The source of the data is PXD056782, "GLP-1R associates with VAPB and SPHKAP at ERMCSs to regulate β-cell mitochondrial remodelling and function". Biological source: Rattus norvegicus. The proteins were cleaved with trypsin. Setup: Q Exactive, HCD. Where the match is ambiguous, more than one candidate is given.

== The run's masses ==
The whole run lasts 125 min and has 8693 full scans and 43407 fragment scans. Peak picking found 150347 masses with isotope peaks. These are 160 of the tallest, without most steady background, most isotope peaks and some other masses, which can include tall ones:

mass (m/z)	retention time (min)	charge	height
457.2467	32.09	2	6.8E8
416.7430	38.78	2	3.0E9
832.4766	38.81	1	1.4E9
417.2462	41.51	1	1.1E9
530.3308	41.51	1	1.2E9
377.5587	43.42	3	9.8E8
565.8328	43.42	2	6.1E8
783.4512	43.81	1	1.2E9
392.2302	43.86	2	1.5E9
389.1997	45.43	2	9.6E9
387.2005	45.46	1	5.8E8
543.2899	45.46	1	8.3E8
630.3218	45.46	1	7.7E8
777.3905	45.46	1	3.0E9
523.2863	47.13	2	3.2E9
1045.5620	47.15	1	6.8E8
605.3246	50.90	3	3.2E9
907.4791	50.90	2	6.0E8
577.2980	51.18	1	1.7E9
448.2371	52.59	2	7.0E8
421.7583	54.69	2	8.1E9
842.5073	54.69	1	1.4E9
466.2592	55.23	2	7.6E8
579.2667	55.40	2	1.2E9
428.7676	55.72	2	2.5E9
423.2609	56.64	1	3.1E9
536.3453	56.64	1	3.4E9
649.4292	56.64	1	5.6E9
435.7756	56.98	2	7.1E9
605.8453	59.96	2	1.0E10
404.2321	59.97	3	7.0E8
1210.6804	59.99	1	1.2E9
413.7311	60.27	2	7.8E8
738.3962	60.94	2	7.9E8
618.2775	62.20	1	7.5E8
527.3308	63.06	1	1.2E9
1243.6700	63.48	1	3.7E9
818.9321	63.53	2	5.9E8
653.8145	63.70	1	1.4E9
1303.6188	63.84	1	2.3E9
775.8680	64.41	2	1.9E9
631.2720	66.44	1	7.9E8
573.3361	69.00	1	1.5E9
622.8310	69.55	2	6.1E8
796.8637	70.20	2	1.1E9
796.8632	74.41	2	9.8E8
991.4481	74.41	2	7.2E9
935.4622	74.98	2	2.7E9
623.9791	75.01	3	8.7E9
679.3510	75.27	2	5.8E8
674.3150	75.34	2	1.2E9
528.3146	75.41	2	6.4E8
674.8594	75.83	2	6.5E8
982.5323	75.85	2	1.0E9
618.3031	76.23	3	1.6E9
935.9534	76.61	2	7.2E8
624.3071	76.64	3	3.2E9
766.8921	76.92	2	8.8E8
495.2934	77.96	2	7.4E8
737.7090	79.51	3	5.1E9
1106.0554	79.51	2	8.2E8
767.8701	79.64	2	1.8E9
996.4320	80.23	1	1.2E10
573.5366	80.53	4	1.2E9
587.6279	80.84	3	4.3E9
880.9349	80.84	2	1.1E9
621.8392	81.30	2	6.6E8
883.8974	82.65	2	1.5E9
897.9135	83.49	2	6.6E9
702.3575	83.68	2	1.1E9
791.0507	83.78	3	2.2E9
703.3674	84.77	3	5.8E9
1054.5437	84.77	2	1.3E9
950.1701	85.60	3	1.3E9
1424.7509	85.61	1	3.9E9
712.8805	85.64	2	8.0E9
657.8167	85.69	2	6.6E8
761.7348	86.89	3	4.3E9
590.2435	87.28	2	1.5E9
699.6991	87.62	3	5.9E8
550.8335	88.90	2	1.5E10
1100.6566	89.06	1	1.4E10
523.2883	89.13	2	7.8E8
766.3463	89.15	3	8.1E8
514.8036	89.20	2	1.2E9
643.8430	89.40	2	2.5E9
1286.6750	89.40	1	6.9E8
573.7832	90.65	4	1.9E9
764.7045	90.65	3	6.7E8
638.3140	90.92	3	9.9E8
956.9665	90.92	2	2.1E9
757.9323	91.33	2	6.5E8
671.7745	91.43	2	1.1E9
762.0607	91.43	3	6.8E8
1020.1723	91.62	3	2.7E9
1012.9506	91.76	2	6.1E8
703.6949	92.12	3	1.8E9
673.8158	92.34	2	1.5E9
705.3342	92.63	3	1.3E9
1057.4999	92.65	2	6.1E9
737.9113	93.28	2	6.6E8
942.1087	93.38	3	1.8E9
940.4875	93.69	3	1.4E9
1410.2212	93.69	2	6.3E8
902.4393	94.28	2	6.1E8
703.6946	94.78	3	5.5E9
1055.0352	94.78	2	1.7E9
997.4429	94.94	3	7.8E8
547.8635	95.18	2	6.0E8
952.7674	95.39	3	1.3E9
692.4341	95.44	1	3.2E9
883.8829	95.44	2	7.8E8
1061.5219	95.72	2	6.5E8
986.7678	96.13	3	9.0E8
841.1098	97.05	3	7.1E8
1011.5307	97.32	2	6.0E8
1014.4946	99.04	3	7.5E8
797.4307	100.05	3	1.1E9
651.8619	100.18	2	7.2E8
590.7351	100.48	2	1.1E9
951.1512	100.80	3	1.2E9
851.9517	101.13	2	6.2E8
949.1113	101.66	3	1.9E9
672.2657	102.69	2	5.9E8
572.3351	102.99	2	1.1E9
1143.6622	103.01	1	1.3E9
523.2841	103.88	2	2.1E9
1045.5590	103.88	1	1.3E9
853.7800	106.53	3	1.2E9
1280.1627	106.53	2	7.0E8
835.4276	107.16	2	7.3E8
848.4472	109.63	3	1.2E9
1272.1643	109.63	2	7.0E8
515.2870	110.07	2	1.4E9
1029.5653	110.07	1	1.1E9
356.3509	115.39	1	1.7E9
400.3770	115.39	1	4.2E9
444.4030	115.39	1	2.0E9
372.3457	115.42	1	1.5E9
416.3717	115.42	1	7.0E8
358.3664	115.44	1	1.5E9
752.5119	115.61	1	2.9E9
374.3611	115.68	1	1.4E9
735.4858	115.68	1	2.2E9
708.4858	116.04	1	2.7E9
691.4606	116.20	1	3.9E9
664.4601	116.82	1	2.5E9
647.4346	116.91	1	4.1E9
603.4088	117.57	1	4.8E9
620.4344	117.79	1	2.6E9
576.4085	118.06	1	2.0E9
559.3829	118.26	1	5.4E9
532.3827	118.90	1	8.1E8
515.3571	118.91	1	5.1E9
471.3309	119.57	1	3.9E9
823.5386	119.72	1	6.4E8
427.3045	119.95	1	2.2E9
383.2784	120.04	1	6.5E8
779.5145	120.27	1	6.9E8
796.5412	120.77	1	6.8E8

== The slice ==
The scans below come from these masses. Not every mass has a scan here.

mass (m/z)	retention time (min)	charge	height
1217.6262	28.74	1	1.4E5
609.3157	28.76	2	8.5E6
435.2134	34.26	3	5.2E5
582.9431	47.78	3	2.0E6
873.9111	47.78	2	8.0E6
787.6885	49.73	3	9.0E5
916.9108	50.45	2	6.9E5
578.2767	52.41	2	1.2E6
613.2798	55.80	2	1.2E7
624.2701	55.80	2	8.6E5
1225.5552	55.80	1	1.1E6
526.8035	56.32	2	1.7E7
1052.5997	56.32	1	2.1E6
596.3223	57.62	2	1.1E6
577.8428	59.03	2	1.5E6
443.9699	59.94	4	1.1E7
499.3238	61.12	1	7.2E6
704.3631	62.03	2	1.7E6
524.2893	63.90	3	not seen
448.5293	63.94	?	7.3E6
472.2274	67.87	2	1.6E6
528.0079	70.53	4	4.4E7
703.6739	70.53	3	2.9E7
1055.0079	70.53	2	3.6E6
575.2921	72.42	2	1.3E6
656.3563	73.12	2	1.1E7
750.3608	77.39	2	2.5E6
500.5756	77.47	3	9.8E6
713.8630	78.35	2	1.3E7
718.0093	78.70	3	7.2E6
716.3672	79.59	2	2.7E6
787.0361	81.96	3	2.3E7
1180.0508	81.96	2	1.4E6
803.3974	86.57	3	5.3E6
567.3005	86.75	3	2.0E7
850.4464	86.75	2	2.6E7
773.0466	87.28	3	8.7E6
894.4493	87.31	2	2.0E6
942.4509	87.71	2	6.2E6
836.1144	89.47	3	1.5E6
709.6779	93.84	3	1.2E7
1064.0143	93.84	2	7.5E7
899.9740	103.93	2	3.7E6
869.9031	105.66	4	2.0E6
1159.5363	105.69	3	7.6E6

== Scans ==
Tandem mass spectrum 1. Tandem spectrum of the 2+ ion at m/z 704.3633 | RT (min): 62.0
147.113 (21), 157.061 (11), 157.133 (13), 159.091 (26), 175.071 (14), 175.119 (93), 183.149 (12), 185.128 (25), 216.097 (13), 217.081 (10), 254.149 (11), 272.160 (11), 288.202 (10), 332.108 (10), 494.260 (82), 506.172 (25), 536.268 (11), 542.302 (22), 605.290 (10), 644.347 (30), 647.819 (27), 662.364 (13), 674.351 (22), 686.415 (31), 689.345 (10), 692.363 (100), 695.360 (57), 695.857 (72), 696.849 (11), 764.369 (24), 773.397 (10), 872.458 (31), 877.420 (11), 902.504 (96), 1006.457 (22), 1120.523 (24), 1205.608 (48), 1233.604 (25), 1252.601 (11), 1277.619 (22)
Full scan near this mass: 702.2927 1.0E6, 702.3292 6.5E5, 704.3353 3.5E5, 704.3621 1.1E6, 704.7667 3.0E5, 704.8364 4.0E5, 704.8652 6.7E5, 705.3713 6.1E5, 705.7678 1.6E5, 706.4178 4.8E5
Match: IASLEVENQNLR with a sodium ion in place of a proton (+21.982 Da); the site is not settled
Estimated confidence: 90%
Competing matches: none
Ion assignments: 175.119 -> y1, 288.202 -> y2, 644.347 -> y5, 773.397 -> y6, 872.458 -> y7, 647.819 -> y11++, 185.128 -> b2, 272.160 -> b3, 536.268 -> b5, 1120.523 -> b10, 1233.604 -> b11, 1006.457 -> y8-NH3, 1277.619 -> y11-NH3, 254.149 -> b3-H2O, 157.133 -> a2, 1205.608 -> a11, 695.360 -> prec-H2O++, 695.857 -> prec-H2O++ isotope

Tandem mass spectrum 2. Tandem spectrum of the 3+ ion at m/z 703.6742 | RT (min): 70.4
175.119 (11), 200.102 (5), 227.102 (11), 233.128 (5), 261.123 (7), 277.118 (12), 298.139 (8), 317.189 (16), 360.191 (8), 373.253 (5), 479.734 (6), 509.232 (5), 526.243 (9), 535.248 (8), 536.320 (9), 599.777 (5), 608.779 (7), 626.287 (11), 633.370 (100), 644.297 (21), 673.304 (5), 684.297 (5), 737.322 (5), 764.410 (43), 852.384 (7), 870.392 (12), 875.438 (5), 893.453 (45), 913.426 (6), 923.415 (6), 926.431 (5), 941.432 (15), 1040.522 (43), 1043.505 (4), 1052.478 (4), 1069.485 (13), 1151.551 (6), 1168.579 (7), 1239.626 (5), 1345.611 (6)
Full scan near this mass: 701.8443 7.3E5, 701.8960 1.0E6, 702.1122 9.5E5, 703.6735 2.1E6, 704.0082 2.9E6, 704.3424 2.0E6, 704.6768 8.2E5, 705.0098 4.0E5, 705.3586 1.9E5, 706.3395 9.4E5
Match: EKDRDPEAQFEMPYVVR
Estimated confidence: 99%
Competing matches: none
Ion assignments: 175.119 -> y1, 373.253 -> y3, 536.320 -> y4, 633.370 -> y5, 317.189 -> y5++, 764.410 -> y6, 893.453 -> y7, 1040.522 -> y8, 1168.579 -> y9, 1239.626 -> y10, 926.431 -> y15++, 644.297 -> b5, 870.392 -> b7, 941.432 -> b8, 1069.485 -> b9, 535.248 -> b9++, 608.779 -> b10++, 1345.611 -> b11, 673.304 -> b11++, 875.438 -> y7-H2O, 1151.551 -> y9-NH3, 626.287 -> b5-H2O, 852.384 -> b7-H2O, 923.415 -> b8-H2O, 526.243 -> b9-H2O++, 599.777 -> b10-H2O++, 200.102 -> internal AQ, 227.102 -> internal PE, 233.128 -> internal PY-CO, 261.123 -> internal PY, 277.118 -> internal FE, 298.139 -> internal PEA, 360.191 -> internal PYV

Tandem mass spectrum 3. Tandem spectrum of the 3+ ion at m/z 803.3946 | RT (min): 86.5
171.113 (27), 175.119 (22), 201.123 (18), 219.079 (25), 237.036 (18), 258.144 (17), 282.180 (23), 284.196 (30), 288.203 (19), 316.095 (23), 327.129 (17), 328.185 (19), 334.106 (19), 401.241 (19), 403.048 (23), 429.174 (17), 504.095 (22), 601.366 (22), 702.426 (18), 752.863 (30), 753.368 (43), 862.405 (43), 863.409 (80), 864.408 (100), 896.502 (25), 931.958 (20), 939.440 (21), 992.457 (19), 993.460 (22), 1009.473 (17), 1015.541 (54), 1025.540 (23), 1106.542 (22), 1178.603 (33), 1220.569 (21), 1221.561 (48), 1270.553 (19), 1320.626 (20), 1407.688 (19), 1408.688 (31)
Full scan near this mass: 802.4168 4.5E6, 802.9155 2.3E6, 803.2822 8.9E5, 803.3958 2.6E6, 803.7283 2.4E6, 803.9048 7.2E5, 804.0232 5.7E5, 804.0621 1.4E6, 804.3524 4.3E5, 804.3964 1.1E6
Match: DMSLVHQQMAELEGHLQSVQK
Estimated confidence: 90%
Competing matches: none
Ion assignments: 702.426 -> y6, 896.502 -> y8, 1025.540 -> y9, 931.958 -> y16++, 334.106 -> b3, 939.440 -> b8, 1270.553 -> b11, 258.144 -> y2-NH3, 316.095 -> b3-H2O, 429.174 -> b4-H2O, 1009.473 -> b18-NH3++, 219.079 -> a2

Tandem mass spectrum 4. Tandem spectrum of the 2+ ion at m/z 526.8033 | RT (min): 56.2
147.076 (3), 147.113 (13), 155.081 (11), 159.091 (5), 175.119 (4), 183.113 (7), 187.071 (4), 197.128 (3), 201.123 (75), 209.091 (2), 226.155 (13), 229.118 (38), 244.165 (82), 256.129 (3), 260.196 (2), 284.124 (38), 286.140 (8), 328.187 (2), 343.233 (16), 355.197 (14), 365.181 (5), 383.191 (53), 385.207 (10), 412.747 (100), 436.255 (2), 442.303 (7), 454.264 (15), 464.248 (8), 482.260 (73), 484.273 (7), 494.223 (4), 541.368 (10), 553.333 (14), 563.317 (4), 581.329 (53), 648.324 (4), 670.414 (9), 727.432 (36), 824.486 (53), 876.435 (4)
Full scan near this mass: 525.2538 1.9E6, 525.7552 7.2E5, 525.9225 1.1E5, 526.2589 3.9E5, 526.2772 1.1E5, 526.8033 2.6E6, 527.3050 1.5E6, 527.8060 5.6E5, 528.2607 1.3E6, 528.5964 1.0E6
Match: VEPGEVVVPK
Estimated confidence: 99%
Competing matches: none
Ion assignments: 147.113 -> y1, 244.165 -> y2, 343.233 -> y3, 442.303 -> y4, 541.368 -> y5, 670.414 -> y6, 727.432 -> y7, 824.486 -> y8, 412.747 -> y8++, 229.118 -> b2, 383.191 -> b4, 226.155 -> y2-H2O, 365.181 -> b4-H2O, 494.223 -> b5-H2O, 201.123 -> a2, 355.197 -> a4, 155.081 -> internal PG, 187.071 -> internal GE, 197.128 -> internal VP, 284.124 -> internal EPG, 286.140 -> internal GEV, 328.187 -> internal EVV, 385.207 -> internal GEVV, 482.260 -> internal PGEVV, 581.329 -> internal PGEVVV

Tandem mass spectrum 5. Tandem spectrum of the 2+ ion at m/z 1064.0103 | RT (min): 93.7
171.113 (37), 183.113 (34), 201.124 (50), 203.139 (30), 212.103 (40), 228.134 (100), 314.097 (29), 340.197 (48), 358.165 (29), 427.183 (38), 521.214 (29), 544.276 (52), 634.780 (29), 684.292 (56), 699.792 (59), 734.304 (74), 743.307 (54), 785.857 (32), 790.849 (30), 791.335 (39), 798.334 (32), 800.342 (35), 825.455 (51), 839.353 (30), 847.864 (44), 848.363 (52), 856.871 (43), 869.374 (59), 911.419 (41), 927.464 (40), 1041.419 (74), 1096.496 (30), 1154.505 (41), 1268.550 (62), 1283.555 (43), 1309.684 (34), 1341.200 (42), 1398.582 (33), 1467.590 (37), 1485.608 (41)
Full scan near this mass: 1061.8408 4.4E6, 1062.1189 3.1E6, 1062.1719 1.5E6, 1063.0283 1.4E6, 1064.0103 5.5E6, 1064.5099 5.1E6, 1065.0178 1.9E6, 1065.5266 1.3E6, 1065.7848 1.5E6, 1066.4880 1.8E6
Match: LNPNKDNDGGAGDLEDSLVAL
Estimated confidence: 90%
Competing matches: none
Ion assignments: 203.139 -> y2, 228.134 -> b2, 911.419 -> b8, 1096.496 -> b11, 1268.550 -> b13, 634.780 -> b13++, 856.871 -> b17++, 847.864 -> b17-H2O++, 848.363 -> b17-NH3++, 340.197 -> internal PNK, 684.292 -> internal PNKDND

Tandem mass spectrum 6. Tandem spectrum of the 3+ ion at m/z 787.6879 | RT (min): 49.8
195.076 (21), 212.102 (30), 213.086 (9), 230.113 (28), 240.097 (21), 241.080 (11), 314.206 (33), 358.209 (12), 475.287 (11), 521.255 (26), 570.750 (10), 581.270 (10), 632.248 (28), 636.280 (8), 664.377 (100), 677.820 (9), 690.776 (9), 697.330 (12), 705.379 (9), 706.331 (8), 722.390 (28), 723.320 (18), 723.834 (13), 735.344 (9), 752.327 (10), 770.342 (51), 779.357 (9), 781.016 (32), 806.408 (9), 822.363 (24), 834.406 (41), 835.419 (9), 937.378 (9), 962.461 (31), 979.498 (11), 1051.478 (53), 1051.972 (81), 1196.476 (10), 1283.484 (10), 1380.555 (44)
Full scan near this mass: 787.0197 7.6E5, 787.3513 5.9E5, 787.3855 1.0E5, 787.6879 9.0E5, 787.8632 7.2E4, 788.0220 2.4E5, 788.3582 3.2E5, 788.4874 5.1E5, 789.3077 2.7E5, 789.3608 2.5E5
Match: QEPSRPGVQPSSGDDWDSSEAK isolated at M+2
Estimated confidence: 90%
Competing matches: none
Ion assignments: 521.255 -> y5, 636.280 -> y6, 822.363 -> y7, 937.378 -> y8, 1196.476 -> y11, 1283.484 -> y12, 1380.555 -> y13, 690.776 -> y13++, 1051.478 -> y20++, 979.498 -> b9, 240.097 -> b2-H2O, 241.080 -> b2-NH3, 581.270 -> b5-NH3, 735.344 -> b7-NH3, 834.406 -> b8-NH3, 962.461 -> b9-NH3, 230.113 -> a2, 781.016 -> prec-H2O+++, 1051.972 -> y20++ isotope

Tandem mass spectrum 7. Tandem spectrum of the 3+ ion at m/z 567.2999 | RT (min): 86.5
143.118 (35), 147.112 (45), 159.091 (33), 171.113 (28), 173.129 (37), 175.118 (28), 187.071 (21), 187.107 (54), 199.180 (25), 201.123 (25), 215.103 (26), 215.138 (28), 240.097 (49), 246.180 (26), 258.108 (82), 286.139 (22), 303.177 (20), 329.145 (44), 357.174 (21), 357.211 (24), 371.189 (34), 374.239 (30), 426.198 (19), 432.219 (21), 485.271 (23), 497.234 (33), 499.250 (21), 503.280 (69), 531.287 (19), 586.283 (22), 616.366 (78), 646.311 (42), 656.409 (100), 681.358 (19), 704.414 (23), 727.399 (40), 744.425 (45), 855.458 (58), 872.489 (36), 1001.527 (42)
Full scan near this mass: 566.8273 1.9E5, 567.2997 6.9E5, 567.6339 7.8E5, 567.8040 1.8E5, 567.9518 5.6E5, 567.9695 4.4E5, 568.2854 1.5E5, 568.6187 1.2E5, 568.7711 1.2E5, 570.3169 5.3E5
Match: VADAAASLEQQLEQVK
Estimated confidence: 99%
Competing matches: none
Ion assignments: 147.112 -> y1, 246.180 -> y2, 374.239 -> y3, 503.280 -> y4, 616.366 -> y5, 744.425 -> y6, 872.489 -> y7, 1001.527 -> y8, 171.113 -> b2, 286.139 -> b3, 357.174 -> b4, 499.250 -> b6, 586.283 -> b7, 357.211 -> y3-NH3, 485.271 -> y4-H2O, 727.399 -> y6-NH3, 855.458 -> y7-NH3, 681.358 -> b8-H2O, 143.118 -> a2, 173.129 -> internal SL-CO, 187.071 -> internal AD, 201.123 -> internal SL, 240.097 -> internal EQ-H2O, 258.108 -> internal EQ, 329.145 -> internal ADAA, 371.189 -> internal LEQ

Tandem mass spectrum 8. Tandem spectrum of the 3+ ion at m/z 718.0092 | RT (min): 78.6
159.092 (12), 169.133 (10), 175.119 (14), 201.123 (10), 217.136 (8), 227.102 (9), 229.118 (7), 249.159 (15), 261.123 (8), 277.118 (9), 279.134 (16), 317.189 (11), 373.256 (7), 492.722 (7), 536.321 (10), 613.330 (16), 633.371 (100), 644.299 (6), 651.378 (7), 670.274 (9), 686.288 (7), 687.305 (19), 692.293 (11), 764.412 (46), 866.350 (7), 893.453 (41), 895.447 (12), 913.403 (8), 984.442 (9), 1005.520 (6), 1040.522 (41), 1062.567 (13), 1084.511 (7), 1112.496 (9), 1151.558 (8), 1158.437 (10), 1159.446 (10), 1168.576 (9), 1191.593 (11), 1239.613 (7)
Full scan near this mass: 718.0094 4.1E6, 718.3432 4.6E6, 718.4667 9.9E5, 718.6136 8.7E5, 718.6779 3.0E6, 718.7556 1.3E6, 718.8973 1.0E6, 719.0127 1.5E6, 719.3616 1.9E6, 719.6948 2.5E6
Compared with scan 2, this peptide measures about 43.00 Da heavier. Shared peaks include that scan's y4, y5, y5++, y6, y7, y8, y9 and y10. Shifted by that mass: scan 2's b5 to 687.305, b7 to 913.403, b8 to 984.442, b9 to 1112.496.
Match: (carb)-EKDRDPEAQFEMPYVVR
Estimated confidence: 60%
Competing matches: EK(carb)DRDPEAQFEMPYVVR (30%); other (10%)
Same sequence; the site is what is uncertain.
Ion assignments under the best match: 175.119 -> y1, 373.256 -> y3, 536.321 -> y4, 633.371 -> y5, 317.189 -> y5++, 764.412 -> y6, 893.453 -> y7, 1040.522 -> y8, 1168.576 -> y9, 1239.613 -> y10, 687.305 -> b5, 913.403 -> b7, 984.442 -> b8, 492.722 -> b8++, 1112.496 -> b9, 1151.558 -> y9-NH3, 670.274 -> b5-NH3, 686.288 -> b11-NH3++, 227.102 -> internal PE, 261.123 -> internal PY, 277.118 -> internal FE

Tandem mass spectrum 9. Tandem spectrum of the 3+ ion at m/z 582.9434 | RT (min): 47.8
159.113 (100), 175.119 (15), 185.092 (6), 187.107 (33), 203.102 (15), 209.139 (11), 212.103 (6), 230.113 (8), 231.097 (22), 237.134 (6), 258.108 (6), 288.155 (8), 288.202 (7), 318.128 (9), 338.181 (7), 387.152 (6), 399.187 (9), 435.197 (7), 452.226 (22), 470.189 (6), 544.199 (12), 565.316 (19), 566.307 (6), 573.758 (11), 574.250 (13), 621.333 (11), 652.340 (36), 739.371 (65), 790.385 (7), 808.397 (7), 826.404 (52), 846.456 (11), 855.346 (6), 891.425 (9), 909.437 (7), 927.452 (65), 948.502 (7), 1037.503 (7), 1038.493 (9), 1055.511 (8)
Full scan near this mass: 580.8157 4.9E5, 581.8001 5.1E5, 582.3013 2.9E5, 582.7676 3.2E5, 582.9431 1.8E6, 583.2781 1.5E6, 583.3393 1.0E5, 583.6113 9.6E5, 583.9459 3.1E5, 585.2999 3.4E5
Match: SVTESSTQTSSSINYR
Estimated confidence: 99%
Competing matches: none
Ion assignments: 175.119 -> y1, 338.181 -> y2, 452.226 -> y3, 652.340 -> y5, 739.371 -> y6, 826.404 -> y7, 927.452 -> y8, 1055.511 -> y9, 187.107 -> b2, 288.155 -> b3, 435.197 -> y3-NH3, 808.397 -> y7-H2O, 909.437 -> y8-H2O, 1037.503 -> y9-H2O, 1038.493 -> y9-NH3, 399.187 -> b4-H2O, 159.113 -> a2, 203.102 -> internal TE-CO, 212.103 -> internal TQ-H2O, 230.113 -> internal TQ, 231.097 -> internal TE, 318.128 -> internal TES

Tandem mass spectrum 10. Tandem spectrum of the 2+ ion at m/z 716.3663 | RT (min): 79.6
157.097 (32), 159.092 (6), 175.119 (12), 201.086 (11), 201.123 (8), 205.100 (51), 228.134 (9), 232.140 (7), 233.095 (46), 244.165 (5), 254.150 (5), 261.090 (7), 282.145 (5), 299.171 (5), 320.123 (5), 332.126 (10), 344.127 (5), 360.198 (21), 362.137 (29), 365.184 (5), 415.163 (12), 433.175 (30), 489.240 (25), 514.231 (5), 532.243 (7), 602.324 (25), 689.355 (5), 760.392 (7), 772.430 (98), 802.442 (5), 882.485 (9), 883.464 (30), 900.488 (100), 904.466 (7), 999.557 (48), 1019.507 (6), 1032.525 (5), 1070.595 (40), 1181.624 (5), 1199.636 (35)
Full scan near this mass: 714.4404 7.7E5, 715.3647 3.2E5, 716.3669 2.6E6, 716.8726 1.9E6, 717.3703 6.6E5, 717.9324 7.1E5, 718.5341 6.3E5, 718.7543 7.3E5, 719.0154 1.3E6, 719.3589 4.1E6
Match: TMEAVQGLLEQGR
Estimated confidence: 99%
Competing matches: none
Ion assignments: 175.119 -> y1, 232.140 -> y2, 360.198 -> y3, 489.240 -> y4, 602.324 -> y5, 772.430 -> y7, 900.488 -> y8, 999.557 -> y9, 1070.595 -> y10, 1199.636 -> y11, 233.095 -> b2, 362.137 -> b3, 433.175 -> b4, 532.243 -> b5, 882.485 -> y8-H2O, 883.464 -> y8-NH3, 1181.624 -> y11-H2O, 344.127 -> b3-H2O, 415.163 -> b4-H2O, 514.231 -> b5-H2O, 205.100 -> a2, 201.086 -> internal EA, 228.134 -> internal VQ, 261.090 -> internal ME, 299.171 -> internal AVQ, 332.126 -> internal MEA

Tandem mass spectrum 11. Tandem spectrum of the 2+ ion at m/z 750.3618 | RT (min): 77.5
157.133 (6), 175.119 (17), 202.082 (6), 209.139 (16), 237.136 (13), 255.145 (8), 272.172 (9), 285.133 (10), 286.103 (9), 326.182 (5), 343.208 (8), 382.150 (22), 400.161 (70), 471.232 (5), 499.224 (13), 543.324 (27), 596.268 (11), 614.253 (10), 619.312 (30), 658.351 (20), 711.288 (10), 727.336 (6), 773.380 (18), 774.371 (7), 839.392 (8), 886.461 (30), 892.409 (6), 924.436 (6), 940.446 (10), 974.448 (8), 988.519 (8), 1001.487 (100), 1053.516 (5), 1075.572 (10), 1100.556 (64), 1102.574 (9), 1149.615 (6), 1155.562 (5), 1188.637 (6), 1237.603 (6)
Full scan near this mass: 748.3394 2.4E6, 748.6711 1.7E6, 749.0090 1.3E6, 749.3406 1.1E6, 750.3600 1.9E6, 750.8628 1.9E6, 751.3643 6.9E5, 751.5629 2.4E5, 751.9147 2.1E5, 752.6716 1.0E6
Match: DFHVDLDDTVAPR
Estimated confidence: 99%
Competing matches: none
Ion assignments: 175.119 -> y1, 272.172 -> y2, 343.208 -> y3, 543.324 -> y5, 658.351 -> y6, 773.380 -> y7, 886.461 -> y8, 1001.487 -> y9, 1100.556 -> y10, 619.312 -> y11++, 400.161 -> b3, 499.224 -> b4, 614.253 -> b5, 727.336 -> b6, 255.145 -> y2-NH3, 326.182 -> y3-NH3, 382.150 -> b3-H2O, 471.232 -> a4, 209.139 -> internal HV-CO, 237.136 -> internal HV, 285.133 -> internal FH

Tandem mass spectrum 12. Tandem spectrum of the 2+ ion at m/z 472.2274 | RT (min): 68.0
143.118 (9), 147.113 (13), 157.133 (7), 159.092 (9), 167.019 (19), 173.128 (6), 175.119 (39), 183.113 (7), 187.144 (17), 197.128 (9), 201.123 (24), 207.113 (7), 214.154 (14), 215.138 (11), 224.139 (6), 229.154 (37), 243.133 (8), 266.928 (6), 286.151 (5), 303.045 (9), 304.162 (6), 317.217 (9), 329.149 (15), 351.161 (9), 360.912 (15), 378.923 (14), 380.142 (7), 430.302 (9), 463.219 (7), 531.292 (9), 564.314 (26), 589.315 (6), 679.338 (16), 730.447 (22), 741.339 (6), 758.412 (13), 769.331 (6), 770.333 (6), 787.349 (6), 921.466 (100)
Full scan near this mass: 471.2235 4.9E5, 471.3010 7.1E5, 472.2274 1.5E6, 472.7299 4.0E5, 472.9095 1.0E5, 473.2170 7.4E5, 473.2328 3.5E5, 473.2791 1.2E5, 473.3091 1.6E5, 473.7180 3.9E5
Match: IEDFLER with a sodium ion in place of a proton (+21.982 Da); the site is not settled
Estimated confidence: 90%
Competing matches: none
Ion assignments: 175.119 -> y1, 304.162 -> y2, 564.314 -> y4, 679.338 -> y5, 380.142 -> b3, 769.331 -> b6, 286.151 -> y2-H2O, 741.339 -> a6, 463.219 -> prec-H2O++

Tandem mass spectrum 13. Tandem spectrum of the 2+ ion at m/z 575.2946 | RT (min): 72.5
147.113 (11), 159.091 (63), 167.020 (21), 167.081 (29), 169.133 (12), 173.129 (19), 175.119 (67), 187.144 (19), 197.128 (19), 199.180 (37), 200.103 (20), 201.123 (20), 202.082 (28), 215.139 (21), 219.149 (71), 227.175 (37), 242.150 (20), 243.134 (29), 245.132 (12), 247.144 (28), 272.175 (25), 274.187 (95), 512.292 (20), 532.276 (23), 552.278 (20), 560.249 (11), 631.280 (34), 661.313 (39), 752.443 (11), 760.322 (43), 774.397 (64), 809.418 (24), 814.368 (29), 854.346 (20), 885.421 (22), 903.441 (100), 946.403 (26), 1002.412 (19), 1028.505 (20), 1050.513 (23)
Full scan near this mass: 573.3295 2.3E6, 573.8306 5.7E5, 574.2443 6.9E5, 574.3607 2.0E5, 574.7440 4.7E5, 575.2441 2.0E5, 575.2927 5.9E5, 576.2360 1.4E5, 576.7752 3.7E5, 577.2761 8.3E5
Match: VFELEEEVR
Estimated confidence: 99%
Competing matches: none
Ion assignments: 175.119 -> y1, 274.187 -> y2, 532.276 -> y4, 661.313 -> y5, 774.397 -> y6, 903.441 -> y7, 1050.513 -> y8, 247.144 -> b2, 885.421 -> y7-H2O, 219.149 -> a2, 215.139 -> internal EL-CO, 243.134 -> internal EL

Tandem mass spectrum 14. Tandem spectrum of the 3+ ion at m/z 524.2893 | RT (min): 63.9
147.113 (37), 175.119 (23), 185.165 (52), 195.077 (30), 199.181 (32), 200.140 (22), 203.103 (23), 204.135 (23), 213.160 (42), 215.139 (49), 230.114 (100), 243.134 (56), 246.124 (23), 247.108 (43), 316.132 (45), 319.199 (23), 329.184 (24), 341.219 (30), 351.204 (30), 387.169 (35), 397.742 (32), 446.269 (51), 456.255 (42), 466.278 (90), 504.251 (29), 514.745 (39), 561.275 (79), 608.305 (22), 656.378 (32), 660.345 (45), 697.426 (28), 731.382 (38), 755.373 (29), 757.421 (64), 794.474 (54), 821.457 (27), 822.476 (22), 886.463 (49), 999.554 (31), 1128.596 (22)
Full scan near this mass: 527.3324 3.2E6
Match: TQVLELETSLHTAK isolated at M+1
Estimated confidence: 99%
Competing matches: none
Ion assignments: 147.113 -> y1, 319.199 -> y3, 456.255 -> y4, 656.378 -> y6, 757.421 -> y7, 886.463 -> y8, 999.554 -> y9, 1128.596 -> y10, 230.114 -> b2, 329.184 -> b3, 200.140 -> y2-H2O, 341.219 -> internal QVL

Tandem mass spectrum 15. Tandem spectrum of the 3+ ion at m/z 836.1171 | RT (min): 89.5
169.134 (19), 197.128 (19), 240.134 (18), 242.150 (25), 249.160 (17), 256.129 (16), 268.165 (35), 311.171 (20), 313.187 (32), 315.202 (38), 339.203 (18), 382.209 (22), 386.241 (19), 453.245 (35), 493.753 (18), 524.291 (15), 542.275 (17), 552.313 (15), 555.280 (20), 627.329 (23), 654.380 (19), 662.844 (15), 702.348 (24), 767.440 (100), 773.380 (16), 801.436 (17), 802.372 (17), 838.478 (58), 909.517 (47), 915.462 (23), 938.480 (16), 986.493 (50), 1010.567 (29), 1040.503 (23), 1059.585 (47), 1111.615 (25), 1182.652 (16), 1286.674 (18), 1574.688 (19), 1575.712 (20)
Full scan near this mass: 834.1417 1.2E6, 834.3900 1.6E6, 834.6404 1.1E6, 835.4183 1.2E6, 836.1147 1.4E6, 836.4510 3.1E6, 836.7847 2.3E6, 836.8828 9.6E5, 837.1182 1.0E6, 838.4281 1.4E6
Match: LADPSAFAAAAPVAAATTAAPAAAAAPAK
Estimated confidence: 90%
Competing matches: none
Ion assignments: 315.202 -> y3, 386.241 -> y4, 767.440 -> y9, 838.478 -> y10, 909.517 -> y11, 1010.567 -> y12, 1111.615 -> y13, 1182.652 -> y14, 555.280 -> b6, 702.348 -> b7, 773.380 -> b8, 915.462 -> b10, 986.493 -> b11, 169.134 -> internal PV-CO, 197.128 -> internal PV, 240.134 -> internal AAP, 242.150 -> internal VAA, 256.129 -> internal PSA, 268.165 -> internal APV, 311.171 -> internal AAAP, 313.187 -> internal VAAA, 339.203 -> internal AAPV, 382.209 -> internal PAAAA, 453.245 -> internal PAAAAA

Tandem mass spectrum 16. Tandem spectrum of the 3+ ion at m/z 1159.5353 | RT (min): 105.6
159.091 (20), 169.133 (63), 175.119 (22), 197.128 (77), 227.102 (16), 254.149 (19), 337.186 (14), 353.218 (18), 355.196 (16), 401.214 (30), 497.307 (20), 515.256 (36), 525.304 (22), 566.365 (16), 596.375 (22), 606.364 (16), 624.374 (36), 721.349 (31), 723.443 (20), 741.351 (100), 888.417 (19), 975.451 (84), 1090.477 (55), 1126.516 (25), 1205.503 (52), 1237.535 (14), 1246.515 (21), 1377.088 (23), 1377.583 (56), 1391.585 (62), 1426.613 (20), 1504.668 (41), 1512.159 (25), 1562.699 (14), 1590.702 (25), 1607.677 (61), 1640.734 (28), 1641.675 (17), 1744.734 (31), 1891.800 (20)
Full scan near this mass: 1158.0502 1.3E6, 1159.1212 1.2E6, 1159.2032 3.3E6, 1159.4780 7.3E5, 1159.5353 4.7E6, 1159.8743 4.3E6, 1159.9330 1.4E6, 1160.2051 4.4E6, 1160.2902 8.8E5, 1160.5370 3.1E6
Match: VPVGTGLVFDEQLNDFHCLWDDSFPENPER isolated at M+1
Estimated confidence: 90%
Competing matches: VPVGTGLVFDEQLN(deam)DFHCLWDDSFPENPER (5%)
A deamidated peptide is hard to tell from a heavier isotope of the unmodified one.
Ion assignments under the best match: 175.119 -> y1, 401.214 -> y3, 515.256 -> y4, 741.351 -> y6, 888.417 -> y7, 975.451 -> y8, 1090.477 -> y9, 1205.503 -> y10, 1391.585 -> y11, 1504.668 -> y12, 1607.677 -> y13, 1744.734 -> y14, 1891.800 -> y15, 1377.088 -> y22++, 1426.613 -> y23++, 1590.702 -> y27++, 197.128 -> b2, 353.218 -> b4, 624.374 -> b7, 723.443 -> b8, 606.364 -> b7-H2O, 169.133 -> a2, 596.375 -> a7, 227.102 -> internal PE, 254.149 -> internal PVG, 355.196 -> internal PVGT, 525.304 -> internal PVGTGL, 159.091 -> immonium W, 1377.583 -> y22++ isotope

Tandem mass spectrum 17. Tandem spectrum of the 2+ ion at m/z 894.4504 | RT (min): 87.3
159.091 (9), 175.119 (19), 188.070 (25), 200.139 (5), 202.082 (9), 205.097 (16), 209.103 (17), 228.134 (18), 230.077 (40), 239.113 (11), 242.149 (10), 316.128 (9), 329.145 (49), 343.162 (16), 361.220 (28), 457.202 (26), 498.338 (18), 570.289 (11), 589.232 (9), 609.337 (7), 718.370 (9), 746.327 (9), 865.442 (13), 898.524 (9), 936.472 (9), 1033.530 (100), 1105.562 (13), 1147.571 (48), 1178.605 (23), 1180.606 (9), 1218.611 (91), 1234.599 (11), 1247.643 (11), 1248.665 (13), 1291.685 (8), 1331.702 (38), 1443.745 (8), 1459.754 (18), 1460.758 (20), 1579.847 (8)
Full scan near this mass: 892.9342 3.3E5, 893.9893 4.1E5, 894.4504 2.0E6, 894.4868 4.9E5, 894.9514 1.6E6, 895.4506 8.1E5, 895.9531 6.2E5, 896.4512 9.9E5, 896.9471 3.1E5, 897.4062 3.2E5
Match: NDVQIANPAFIEDSVR
Estimated confidence: 99%
Competing matches: none
Ion assignments: 175.119 -> y1, 361.220 -> y3, 718.370 -> y6, 865.442 -> y7, 936.472 -> y8, 1033.530 -> y9, 1147.571 -> y10, 1218.611 -> y11, 1331.702 -> y12, 1459.754 -> y13, 230.077 -> b2, 329.145 -> b3, 457.202 -> b4, 570.289 -> b5, 202.082 -> a2, 200.139 -> internal VQ-CO, 228.134 -> internal VQ, 242.149 -> internal QI, 343.162 -> internal DVQ, 1460.758 -> y13 isotope

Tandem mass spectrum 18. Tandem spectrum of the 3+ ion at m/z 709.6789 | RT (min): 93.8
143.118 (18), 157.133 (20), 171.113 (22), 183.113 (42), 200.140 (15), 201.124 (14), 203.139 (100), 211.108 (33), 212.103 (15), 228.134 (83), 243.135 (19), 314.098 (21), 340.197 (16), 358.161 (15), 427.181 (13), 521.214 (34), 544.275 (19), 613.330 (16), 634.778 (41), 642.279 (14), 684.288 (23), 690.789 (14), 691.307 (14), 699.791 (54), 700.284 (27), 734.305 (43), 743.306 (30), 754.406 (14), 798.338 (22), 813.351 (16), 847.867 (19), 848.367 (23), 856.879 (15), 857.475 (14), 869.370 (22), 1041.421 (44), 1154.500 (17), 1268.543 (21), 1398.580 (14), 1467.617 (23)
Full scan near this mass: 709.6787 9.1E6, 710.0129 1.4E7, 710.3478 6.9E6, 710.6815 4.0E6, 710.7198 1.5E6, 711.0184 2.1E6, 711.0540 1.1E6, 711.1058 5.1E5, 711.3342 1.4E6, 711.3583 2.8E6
The same neutral mass as scan 5, in a different charge state and at about the same time. Shared peaks include that scan's b2, b13, b13++, b17++ and y2.
Match: LNPNKDNDGGAGDLEDSLVAL
Estimated confidence: 90%
Competing matches: none
Ion assignments: 203.139 -> y2, 228.134 -> b2, 1268.543 -> b13, 634.778 -> b13++, 691.307 -> b14++, 813.351 -> b16++, 856.879 -> b17++, 211.108 -> b2-NH3, 847.867 -> b17-H2O++, 848.367 -> b17-NH3++, 200.140 -> a2, 340.197 -> internal PNK, 358.161 -> internal DLE

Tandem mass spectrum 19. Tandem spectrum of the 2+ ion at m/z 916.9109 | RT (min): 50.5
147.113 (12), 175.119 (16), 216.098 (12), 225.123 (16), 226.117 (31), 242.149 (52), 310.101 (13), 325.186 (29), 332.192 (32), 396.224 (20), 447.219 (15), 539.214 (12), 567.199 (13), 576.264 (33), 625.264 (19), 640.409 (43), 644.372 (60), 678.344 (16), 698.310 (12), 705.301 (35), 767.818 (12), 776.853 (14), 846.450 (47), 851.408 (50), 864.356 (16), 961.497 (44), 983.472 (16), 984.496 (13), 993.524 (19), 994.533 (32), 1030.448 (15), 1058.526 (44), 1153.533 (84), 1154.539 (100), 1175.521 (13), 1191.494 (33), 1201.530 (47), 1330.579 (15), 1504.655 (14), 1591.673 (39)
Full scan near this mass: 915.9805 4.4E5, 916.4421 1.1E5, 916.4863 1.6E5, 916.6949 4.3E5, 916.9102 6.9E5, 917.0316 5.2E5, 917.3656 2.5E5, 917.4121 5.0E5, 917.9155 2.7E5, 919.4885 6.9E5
Match: LQSSSEGNDPLEEDGQK
Estimated confidence: 99%
Competing matches: none
Ion assignments: 147.113 -> y1, 332.192 -> y3, 447.219 -> y4, 576.264 -> y5, 705.301 -> y6, 1201.530 -> y11, 1330.579 -> y12, 1504.655 -> y14, 1591.673 -> y15, 242.149 -> b2, 225.123 -> b2-NH3

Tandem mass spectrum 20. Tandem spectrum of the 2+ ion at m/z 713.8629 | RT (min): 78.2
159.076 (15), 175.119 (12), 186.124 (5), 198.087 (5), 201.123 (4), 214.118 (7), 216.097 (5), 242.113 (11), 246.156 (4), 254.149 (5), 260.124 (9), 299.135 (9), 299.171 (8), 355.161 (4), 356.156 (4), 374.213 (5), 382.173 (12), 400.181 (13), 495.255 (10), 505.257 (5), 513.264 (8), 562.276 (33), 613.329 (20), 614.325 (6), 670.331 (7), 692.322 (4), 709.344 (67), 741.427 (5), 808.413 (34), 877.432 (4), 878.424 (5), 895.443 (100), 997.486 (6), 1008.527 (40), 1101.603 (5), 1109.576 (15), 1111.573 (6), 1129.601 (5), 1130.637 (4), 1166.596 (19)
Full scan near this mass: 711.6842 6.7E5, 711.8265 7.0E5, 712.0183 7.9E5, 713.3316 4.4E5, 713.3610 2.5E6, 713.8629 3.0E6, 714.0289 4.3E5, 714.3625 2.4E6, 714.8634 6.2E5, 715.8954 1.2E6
Match: no peptide assigned

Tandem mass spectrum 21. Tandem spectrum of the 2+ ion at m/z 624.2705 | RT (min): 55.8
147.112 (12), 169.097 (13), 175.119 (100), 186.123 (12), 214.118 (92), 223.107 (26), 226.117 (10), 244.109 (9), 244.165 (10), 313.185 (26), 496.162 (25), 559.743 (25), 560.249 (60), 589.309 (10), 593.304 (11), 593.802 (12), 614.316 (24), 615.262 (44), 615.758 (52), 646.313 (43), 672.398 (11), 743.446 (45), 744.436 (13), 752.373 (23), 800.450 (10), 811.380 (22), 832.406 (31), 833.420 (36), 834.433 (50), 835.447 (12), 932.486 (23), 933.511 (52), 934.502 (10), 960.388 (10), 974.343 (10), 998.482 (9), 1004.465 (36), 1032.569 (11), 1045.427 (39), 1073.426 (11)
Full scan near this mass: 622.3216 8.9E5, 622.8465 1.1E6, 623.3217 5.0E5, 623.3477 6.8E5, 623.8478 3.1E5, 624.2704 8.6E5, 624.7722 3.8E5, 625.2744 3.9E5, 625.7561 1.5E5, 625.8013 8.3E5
Match: no confident match

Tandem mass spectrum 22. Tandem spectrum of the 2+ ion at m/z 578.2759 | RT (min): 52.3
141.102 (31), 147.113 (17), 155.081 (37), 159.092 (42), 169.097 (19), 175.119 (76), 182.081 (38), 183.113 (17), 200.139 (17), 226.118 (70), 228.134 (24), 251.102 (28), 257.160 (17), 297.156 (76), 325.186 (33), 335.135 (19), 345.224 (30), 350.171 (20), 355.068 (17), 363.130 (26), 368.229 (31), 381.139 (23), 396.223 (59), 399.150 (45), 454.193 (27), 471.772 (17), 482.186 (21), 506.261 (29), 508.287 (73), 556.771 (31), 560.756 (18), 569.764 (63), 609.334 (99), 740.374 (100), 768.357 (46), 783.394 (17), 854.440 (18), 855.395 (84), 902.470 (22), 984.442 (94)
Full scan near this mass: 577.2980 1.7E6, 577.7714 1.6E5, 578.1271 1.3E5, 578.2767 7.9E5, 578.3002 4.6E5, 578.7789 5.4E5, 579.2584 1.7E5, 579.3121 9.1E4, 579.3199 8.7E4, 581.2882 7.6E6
Match: not identified

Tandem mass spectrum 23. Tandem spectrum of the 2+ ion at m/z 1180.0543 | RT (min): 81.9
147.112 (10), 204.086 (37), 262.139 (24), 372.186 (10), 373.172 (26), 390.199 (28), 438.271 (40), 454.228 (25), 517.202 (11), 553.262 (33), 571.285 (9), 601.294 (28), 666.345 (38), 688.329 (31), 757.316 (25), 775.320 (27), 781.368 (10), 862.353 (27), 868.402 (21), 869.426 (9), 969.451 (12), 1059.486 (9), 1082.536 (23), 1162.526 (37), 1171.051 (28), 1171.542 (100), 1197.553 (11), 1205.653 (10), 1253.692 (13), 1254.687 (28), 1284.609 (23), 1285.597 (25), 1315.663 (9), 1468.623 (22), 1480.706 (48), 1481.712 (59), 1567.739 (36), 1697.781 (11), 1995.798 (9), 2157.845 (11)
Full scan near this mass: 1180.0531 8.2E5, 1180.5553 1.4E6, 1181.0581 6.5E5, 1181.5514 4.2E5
Match: QGFSDKESPVSDLTSDLYQDK
Estimated confidence: 99%
Competing matches: none
Ion assignments: 147.112 -> y1, 262.139 -> y2, 390.199 -> y3, 553.262 -> y4, 666.345 -> y5, 781.368 -> y6, 868.402 -> y7, 969.451 -> y8, 1082.536 -> y9, 1197.553 -> y10, 1284.609 -> y11, 1480.706 -> y13, 1567.739 -> y14, 1162.526 -> b11, 372.186 -> y3-H2O, 373.172 -> y3-NH3, 517.202 -> b5-H2O, 775.320 -> b7-NH3, 862.353 -> b8-NH3, 1171.051 -> prec-H2O++, 1171.542 -> prec-NH3++, 1481.712 -> y13 isotope

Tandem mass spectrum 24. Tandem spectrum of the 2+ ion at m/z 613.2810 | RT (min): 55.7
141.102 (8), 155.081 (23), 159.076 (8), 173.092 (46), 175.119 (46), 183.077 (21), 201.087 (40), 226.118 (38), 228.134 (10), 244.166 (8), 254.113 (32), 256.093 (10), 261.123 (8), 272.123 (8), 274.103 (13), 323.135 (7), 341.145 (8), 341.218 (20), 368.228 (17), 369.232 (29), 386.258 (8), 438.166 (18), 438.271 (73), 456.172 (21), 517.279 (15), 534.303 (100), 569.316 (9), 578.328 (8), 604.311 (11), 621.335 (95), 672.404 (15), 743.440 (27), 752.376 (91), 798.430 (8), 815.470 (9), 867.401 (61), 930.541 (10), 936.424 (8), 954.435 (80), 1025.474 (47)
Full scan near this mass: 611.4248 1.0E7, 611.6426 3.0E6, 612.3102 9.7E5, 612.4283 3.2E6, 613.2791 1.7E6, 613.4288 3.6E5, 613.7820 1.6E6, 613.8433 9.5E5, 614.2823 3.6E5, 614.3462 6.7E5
Match: EAASDMSPYVR
Estimated confidence: 99%
Competing matches: none
Ion assignments: 175.119 -> y1, 534.303 -> y4, 621.335 -> y5, 752.376 -> y6, 867.401 -> y7, 954.435 -> y8, 1025.474 -> y9, 201.087 -> b2, 272.123 -> b3, 517.279 -> y4-NH3, 604.311 -> y5-NH3, 936.424 -> y8-H2O, 183.077 -> b2-H2O, 254.113 -> b3-H2O, 341.145 -> b4-H2O, 456.172 -> b5-H2O, 173.092 -> a2, 159.076 -> internal AS, 256.093 -> internal ASD-H2O, 261.123 -> internal PY, 274.103 -> internal ASD

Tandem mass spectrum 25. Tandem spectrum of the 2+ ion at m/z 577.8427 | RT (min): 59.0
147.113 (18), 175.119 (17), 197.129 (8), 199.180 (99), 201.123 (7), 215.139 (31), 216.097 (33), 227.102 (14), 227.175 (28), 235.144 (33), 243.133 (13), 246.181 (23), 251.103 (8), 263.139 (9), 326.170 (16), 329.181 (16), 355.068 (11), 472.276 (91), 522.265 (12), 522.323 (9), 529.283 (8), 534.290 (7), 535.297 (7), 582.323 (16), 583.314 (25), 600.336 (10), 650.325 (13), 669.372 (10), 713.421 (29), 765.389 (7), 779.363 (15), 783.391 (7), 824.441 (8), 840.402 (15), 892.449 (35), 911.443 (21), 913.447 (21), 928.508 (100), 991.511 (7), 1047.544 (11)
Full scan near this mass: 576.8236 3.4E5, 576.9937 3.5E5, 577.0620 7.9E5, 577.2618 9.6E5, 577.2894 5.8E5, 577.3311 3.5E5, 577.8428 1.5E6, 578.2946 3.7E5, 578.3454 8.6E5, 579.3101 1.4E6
Match: LISQIQPEVK
Estimated confidence: 99%
Competing matches: none
Ion assignments: 147.113 -> y1, 246.181 -> y2, 472.276 -> y4, 600.336 -> y5, 713.421 -> y6, 928.508 -> y8, 227.175 -> b2, 582.323 -> y5-H2O, 583.314 -> y5-NH3, 199.180 -> a2, 201.123 -> internal IS, 216.097 -> internal SQ, 227.102 -> internal PE, 326.170 -> internal PEV, 329.181 -> internal ISQ

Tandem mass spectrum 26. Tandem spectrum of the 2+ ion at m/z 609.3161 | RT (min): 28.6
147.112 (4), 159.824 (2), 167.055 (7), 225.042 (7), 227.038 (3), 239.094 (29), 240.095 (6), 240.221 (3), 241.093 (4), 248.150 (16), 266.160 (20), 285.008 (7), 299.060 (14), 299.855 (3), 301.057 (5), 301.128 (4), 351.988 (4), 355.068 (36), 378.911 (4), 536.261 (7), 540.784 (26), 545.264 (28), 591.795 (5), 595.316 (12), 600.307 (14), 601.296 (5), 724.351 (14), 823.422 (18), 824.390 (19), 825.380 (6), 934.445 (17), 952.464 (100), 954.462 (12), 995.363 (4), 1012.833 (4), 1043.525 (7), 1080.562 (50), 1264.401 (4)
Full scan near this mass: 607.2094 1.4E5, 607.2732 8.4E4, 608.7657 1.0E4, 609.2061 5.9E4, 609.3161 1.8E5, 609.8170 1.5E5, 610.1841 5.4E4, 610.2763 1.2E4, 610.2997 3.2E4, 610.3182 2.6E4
Match: HKEVEAAQGVK + a sodium ion in place of a proton (+21.982 Da) (site open)
Estimated confidence: 90%
Competing matches: none
Ion assignments: 147.112 -> y1, 724.351 -> y7, 823.422 -> y8, 952.464 -> y9, 1080.562 -> y10, 540.784 -> y10++, 266.160 -> b2, 536.261 -> b10++, 934.445 -> y9-H2O, 248.150 -> b2-H2O, 600.307 -> prec-H2O++

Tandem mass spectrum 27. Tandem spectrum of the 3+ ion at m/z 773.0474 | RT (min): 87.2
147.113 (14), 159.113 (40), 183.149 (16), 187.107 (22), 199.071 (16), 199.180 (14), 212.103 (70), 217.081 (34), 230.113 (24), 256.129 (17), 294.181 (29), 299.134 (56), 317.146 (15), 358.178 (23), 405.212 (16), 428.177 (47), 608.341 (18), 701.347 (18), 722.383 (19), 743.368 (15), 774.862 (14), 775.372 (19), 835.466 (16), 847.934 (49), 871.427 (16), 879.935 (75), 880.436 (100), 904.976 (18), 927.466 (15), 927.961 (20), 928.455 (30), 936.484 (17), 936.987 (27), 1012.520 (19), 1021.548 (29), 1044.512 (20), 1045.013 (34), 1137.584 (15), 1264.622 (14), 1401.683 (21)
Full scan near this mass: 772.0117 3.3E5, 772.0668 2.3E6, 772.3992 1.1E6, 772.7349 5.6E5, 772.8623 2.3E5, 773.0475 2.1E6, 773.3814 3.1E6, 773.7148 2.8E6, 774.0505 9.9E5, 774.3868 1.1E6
Match: (carb)-SVSELPIM(ox)HQDWLNGKEFK
Estimated confidence: 90%
Competing matches: none
Ion assignments: 147.113 -> y1, 294.181 -> y2, 608.341 -> y5, 722.383 -> y6, 835.466 -> y7, 1021.548 -> y8, 1264.622 -> y10, 1401.683 -> y11, 701.347 -> y11++, 774.862 -> y12++, 879.935 -> y14++, 936.484 -> y15++, 1044.512 -> y17++, 230.113 -> b2, 317.146 -> b3, 405.212 -> y3-H2O, 847.934 -> y14-CH4SO++, 871.427 -> y14-NH3++, 927.466 -> y15-H2O++, 927.961 -> y15-NH3++, 1012.520 -> y17-CH4SO++, 212.103 -> b2-H2O, 299.134 -> b3-H2O, 428.177 -> b4-H2O, 159.113 -> internal VS-CO, 187.107 -> internal VS, 199.071 -> internal SE-H2O, 217.081 -> internal SE, 358.178 -> internal PIM(ox), 880.436 -> y14++ isotope, 928.455 -> y15-NH3++ isotope, 936.987 -> y15++ isotope, 1045.013 -> y17++ isotope

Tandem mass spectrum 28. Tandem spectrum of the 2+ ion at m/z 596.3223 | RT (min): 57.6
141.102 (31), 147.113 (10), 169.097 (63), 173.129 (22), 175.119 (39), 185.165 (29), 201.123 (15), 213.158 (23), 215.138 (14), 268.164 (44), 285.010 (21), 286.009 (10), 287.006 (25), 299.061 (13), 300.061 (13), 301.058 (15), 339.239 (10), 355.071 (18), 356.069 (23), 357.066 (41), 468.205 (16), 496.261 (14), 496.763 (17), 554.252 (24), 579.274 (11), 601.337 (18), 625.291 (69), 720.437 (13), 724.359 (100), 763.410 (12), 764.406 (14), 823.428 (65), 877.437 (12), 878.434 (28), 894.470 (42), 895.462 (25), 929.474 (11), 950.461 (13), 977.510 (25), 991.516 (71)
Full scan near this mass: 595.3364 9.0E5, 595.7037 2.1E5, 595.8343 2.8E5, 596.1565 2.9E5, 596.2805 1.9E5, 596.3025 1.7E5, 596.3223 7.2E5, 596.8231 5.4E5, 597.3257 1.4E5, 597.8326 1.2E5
Match: VTPAVVAYSER
Estimated confidence: 99%
Competing matches: none
Ion assignments: 175.119 -> y1, 554.252 -> y4, 625.291 -> y5, 724.359 -> y6, 823.428 -> y7, 894.470 -> y8, 991.516 -> y9, 496.261 -> y9++, 201.123 -> b2, 877.437 -> y8-NH3, 173.129 -> a2, 141.102 -> internal PA-CO, 169.097 -> internal PA, 268.164 -> internal PAV, 496.763 -> y9++ isotope

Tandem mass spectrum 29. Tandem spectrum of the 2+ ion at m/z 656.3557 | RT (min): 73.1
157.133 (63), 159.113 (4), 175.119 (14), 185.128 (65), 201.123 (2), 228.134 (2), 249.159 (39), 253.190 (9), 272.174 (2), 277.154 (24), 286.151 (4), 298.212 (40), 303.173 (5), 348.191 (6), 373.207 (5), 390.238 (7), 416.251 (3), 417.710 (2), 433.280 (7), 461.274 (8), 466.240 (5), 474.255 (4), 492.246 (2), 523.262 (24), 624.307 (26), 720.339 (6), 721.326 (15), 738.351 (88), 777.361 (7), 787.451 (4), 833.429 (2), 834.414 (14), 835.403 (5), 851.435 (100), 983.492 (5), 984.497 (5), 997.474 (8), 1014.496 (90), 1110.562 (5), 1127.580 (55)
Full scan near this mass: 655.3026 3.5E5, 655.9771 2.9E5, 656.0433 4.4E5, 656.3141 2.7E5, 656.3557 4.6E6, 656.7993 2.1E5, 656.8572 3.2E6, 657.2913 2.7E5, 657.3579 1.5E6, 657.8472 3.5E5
Match: AILYLNTGYQR
Estimated confidence: 99%
Competing matches: none
Ion assignments: 175.119 -> y1, 303.173 -> y2, 466.240 -> y3, 523.262 -> y4, 624.307 -> y5, 738.351 -> y6, 851.435 -> y7, 1014.496 -> y8, 1127.580 -> y9, 185.128 -> b2, 298.212 -> b3, 461.274 -> b4, 286.151 -> y2-NH3, 720.339 -> y6-H2O, 721.326 -> y6-NH3, 833.429 -> y7-H2O, 834.414 -> y7-NH3, 417.710 -> y7-NH3++, 997.474 -> y8-NH3, 1110.562 -> y9-NH3, 157.133 -> a2, 433.280 -> a4, 228.134 -> internal LN, 249.159 -> internal LY-CO, 277.154 -> internal LY, 390.238 -> internal ILY, 492.246 -> internal YLNT

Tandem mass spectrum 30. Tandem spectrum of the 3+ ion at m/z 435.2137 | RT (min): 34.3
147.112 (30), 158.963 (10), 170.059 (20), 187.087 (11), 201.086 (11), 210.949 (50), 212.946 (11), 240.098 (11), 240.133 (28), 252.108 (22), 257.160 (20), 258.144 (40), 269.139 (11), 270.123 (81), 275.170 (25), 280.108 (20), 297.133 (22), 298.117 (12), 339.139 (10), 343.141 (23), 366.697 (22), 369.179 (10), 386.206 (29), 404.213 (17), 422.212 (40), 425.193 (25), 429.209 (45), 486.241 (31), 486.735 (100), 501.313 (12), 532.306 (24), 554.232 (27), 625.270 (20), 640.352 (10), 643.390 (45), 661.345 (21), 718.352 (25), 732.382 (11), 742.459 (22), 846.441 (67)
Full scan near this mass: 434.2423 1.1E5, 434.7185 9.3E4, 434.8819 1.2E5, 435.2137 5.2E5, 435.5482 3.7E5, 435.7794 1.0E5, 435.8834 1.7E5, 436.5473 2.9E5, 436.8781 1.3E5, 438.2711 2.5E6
Match: QWQEAEKEQK
Estimated confidence: 99%
Competing matches: none
Ion assignments: 147.112 -> y1, 275.170 -> y2, 404.213 -> y3, 532.306 -> y4, 661.345 -> y5, 732.382 -> y6, 366.697 -> y6++, 257.160 -> y2-H2O, 258.144 -> y2-NH3, 386.206 -> y3-H2O, 422.212 -> y7-H2O++, 486.241 -> y8-H2O++, 486.735 -> y8-NH3++, 297.133 -> b2-H2O, 298.117 -> b2-NH3, 425.193 -> b3-H2O, 554.232 -> b4-H2O, 625.270 -> b5-H2O, 429.209 -> prec-H2O+++, 201.086 -> internal EA

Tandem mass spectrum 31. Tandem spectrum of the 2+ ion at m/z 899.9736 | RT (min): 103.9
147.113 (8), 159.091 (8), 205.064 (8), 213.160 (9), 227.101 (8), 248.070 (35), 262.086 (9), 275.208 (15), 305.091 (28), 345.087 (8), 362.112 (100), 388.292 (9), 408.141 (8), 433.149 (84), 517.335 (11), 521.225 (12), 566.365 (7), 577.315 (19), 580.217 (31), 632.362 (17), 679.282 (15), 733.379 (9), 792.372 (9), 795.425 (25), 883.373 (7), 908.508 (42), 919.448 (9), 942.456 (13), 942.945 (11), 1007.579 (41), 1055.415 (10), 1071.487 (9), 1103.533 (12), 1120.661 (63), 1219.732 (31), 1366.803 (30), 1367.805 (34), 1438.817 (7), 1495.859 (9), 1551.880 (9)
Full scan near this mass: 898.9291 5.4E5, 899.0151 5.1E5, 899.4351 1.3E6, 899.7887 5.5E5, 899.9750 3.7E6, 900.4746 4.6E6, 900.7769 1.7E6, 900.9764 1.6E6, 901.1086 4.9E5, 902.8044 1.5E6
Match: (carb)-GM(ox)GGAFVLVLYDEIKK
Estimated confidence: 90%
Competing matches: none
Ion assignments: 147.113 -> y1, 275.208 -> y2, 388.292 -> y3, 517.335 -> y4, 632.362 -> y5, 795.425 -> y6, 908.508 -> y7, 1007.579 -> y8, 1120.661 -> y9, 1219.732 -> y10, 1366.803 -> y11, 1551.880 -> y14, 248.070 -> b2, 305.091 -> b3, 362.112 -> b4, 433.149 -> b5, 580.217 -> b6, 679.282 -> b7, 792.372 -> b8, 205.064 -> internal M(ox)G, 213.160 -> internal VL, 262.086 -> internal M(ox)GG, 408.141 -> internal YDE, 521.225 -> internal LYDE, 1367.805 -> y11 isotope

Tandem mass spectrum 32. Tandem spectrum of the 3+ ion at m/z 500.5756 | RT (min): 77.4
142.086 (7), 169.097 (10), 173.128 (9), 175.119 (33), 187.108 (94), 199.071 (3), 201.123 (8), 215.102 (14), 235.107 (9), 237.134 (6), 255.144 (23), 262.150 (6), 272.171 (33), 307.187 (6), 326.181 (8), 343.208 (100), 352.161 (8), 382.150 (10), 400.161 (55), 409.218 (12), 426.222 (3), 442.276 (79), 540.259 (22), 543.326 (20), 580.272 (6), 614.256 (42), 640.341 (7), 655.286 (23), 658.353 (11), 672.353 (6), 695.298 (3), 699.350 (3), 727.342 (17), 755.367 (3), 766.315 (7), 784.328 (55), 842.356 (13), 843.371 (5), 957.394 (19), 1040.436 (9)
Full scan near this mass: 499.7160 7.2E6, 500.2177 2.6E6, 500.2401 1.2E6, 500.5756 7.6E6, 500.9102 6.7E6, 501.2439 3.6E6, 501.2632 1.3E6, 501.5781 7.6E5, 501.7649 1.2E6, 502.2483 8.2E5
The same neutral mass as scan 11, in a different charge state and at about the same time. The peaks in common include that scan's b3, b5, b6, y1, y2, y3, y5 and y6.
Match: DFHVDLDDTVAPR
Estimated confidence: 99%
Competing matches: none
Ion assignments: 175.119 -> y1, 272.171 -> y2, 343.208 -> y3, 442.276 -> y4, 543.326 -> y5, 658.353 -> y6, 400.161 -> b3, 614.256 -> b5, 727.342 -> b6, 957.394 -> b8, 255.144 -> y2-NH3, 326.181 -> y3-NH3, 640.341 -> y6-H2O, 755.367 -> y7-H2O, 382.150 -> b3-H2O, 1040.436 -> b9-H2O, 235.107 -> a2, 699.350 -> a6, 169.097 -> internal AP, 173.128 -> internal TV-CO, 187.108 -> internal VD-CO, 201.123 -> internal TV, 215.102 -> internal VD, 237.134 -> internal HV, 352.161 -> internal HVD

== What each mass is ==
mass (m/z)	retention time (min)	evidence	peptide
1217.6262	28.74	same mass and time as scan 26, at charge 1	HKEVEAAQGVK, carrying a sodium ion in place of a proton (+21.982 Da) at an undetermined site
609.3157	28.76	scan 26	HKEVEAAQGVK plus a sodium ion in place of a proton (+21.982 Da), site not determined
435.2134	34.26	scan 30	QWQEAEKEQK
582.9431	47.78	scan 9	SVTESSTQTSSSINYR
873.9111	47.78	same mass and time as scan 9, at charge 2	SVTESSTQTSSSINYR
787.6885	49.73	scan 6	QEPSRPGVQPSSGDDWDSSEAK isolated at M+2
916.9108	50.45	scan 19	LQSSSEGNDPLEEDGQK
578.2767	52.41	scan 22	not assigned
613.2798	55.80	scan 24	EAASDMSPYVR
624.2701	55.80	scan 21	not assigned
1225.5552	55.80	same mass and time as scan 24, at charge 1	EAASDMSPYVR
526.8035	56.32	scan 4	VEPGEVVVPK
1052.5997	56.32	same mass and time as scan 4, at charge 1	VEPGEVVVPK
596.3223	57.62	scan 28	VTPAVVAYSER
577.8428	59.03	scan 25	LISQIQPEVK
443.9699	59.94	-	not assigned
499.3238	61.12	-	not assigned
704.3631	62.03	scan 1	IASLEVENQNLR with a sodium ion in place of a proton (+21.982 Da) (unlocalised)
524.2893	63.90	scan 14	TQVLELETSLHTAK isolated at M+1
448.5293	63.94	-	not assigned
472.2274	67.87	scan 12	IEDFLER and a sodium ion in place of a proton (+21.982 Da), position not fixed by the fragments
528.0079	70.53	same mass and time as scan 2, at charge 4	EKDRDPEAQFEMPYVVR
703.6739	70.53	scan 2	EKDRDPEAQFEMPYVVR
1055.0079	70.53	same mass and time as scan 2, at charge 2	EKDRDPEAQFEMPYVVR
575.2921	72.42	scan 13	VFELEEEVR
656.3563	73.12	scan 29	AILYLNTGYQR
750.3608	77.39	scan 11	DFHVDLDDTVAPR
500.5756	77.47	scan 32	DFHVDLDDTVAPR
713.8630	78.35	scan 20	not assigned
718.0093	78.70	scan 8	(carb)-EKDRDPEAQFEMPYVVR (site uncertain)
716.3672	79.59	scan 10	TMEAVQGLLEQGR
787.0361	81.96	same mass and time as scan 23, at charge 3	QGFSDKESPVSDLTSDLYQDK
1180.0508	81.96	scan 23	QGFSDKESPVSDLTSDLYQDK
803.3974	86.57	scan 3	DMSLVHQQMAELEGHLQSVQK
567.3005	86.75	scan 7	VADAAASLEQQLEQVK
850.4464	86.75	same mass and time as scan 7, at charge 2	VADAAASLEQQLEQVK
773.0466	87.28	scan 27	(carb)-SVSELPIM(ox)HQDWLNGKEFK
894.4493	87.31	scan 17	NDVQIANPAFIEDSVR
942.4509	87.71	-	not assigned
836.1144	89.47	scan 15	LADPSAFAAAAPVAAATTAAPAAAAAPAK
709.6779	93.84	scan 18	LNPNKDNDGGAGDLEDSLVAL
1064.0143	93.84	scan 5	LNPNKDNDGGAGDLEDSLVAL
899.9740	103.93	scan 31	(carb)-GM(ox)GGAFVLVLYDEIKK
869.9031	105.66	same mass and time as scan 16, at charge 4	VPVGTGLVFDEQLNDFHCLWDDSFPENPER isolated at M+1
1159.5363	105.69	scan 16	VPVGTGLVFDEQLNDFHCLWDDSFPENPER isolated at M+1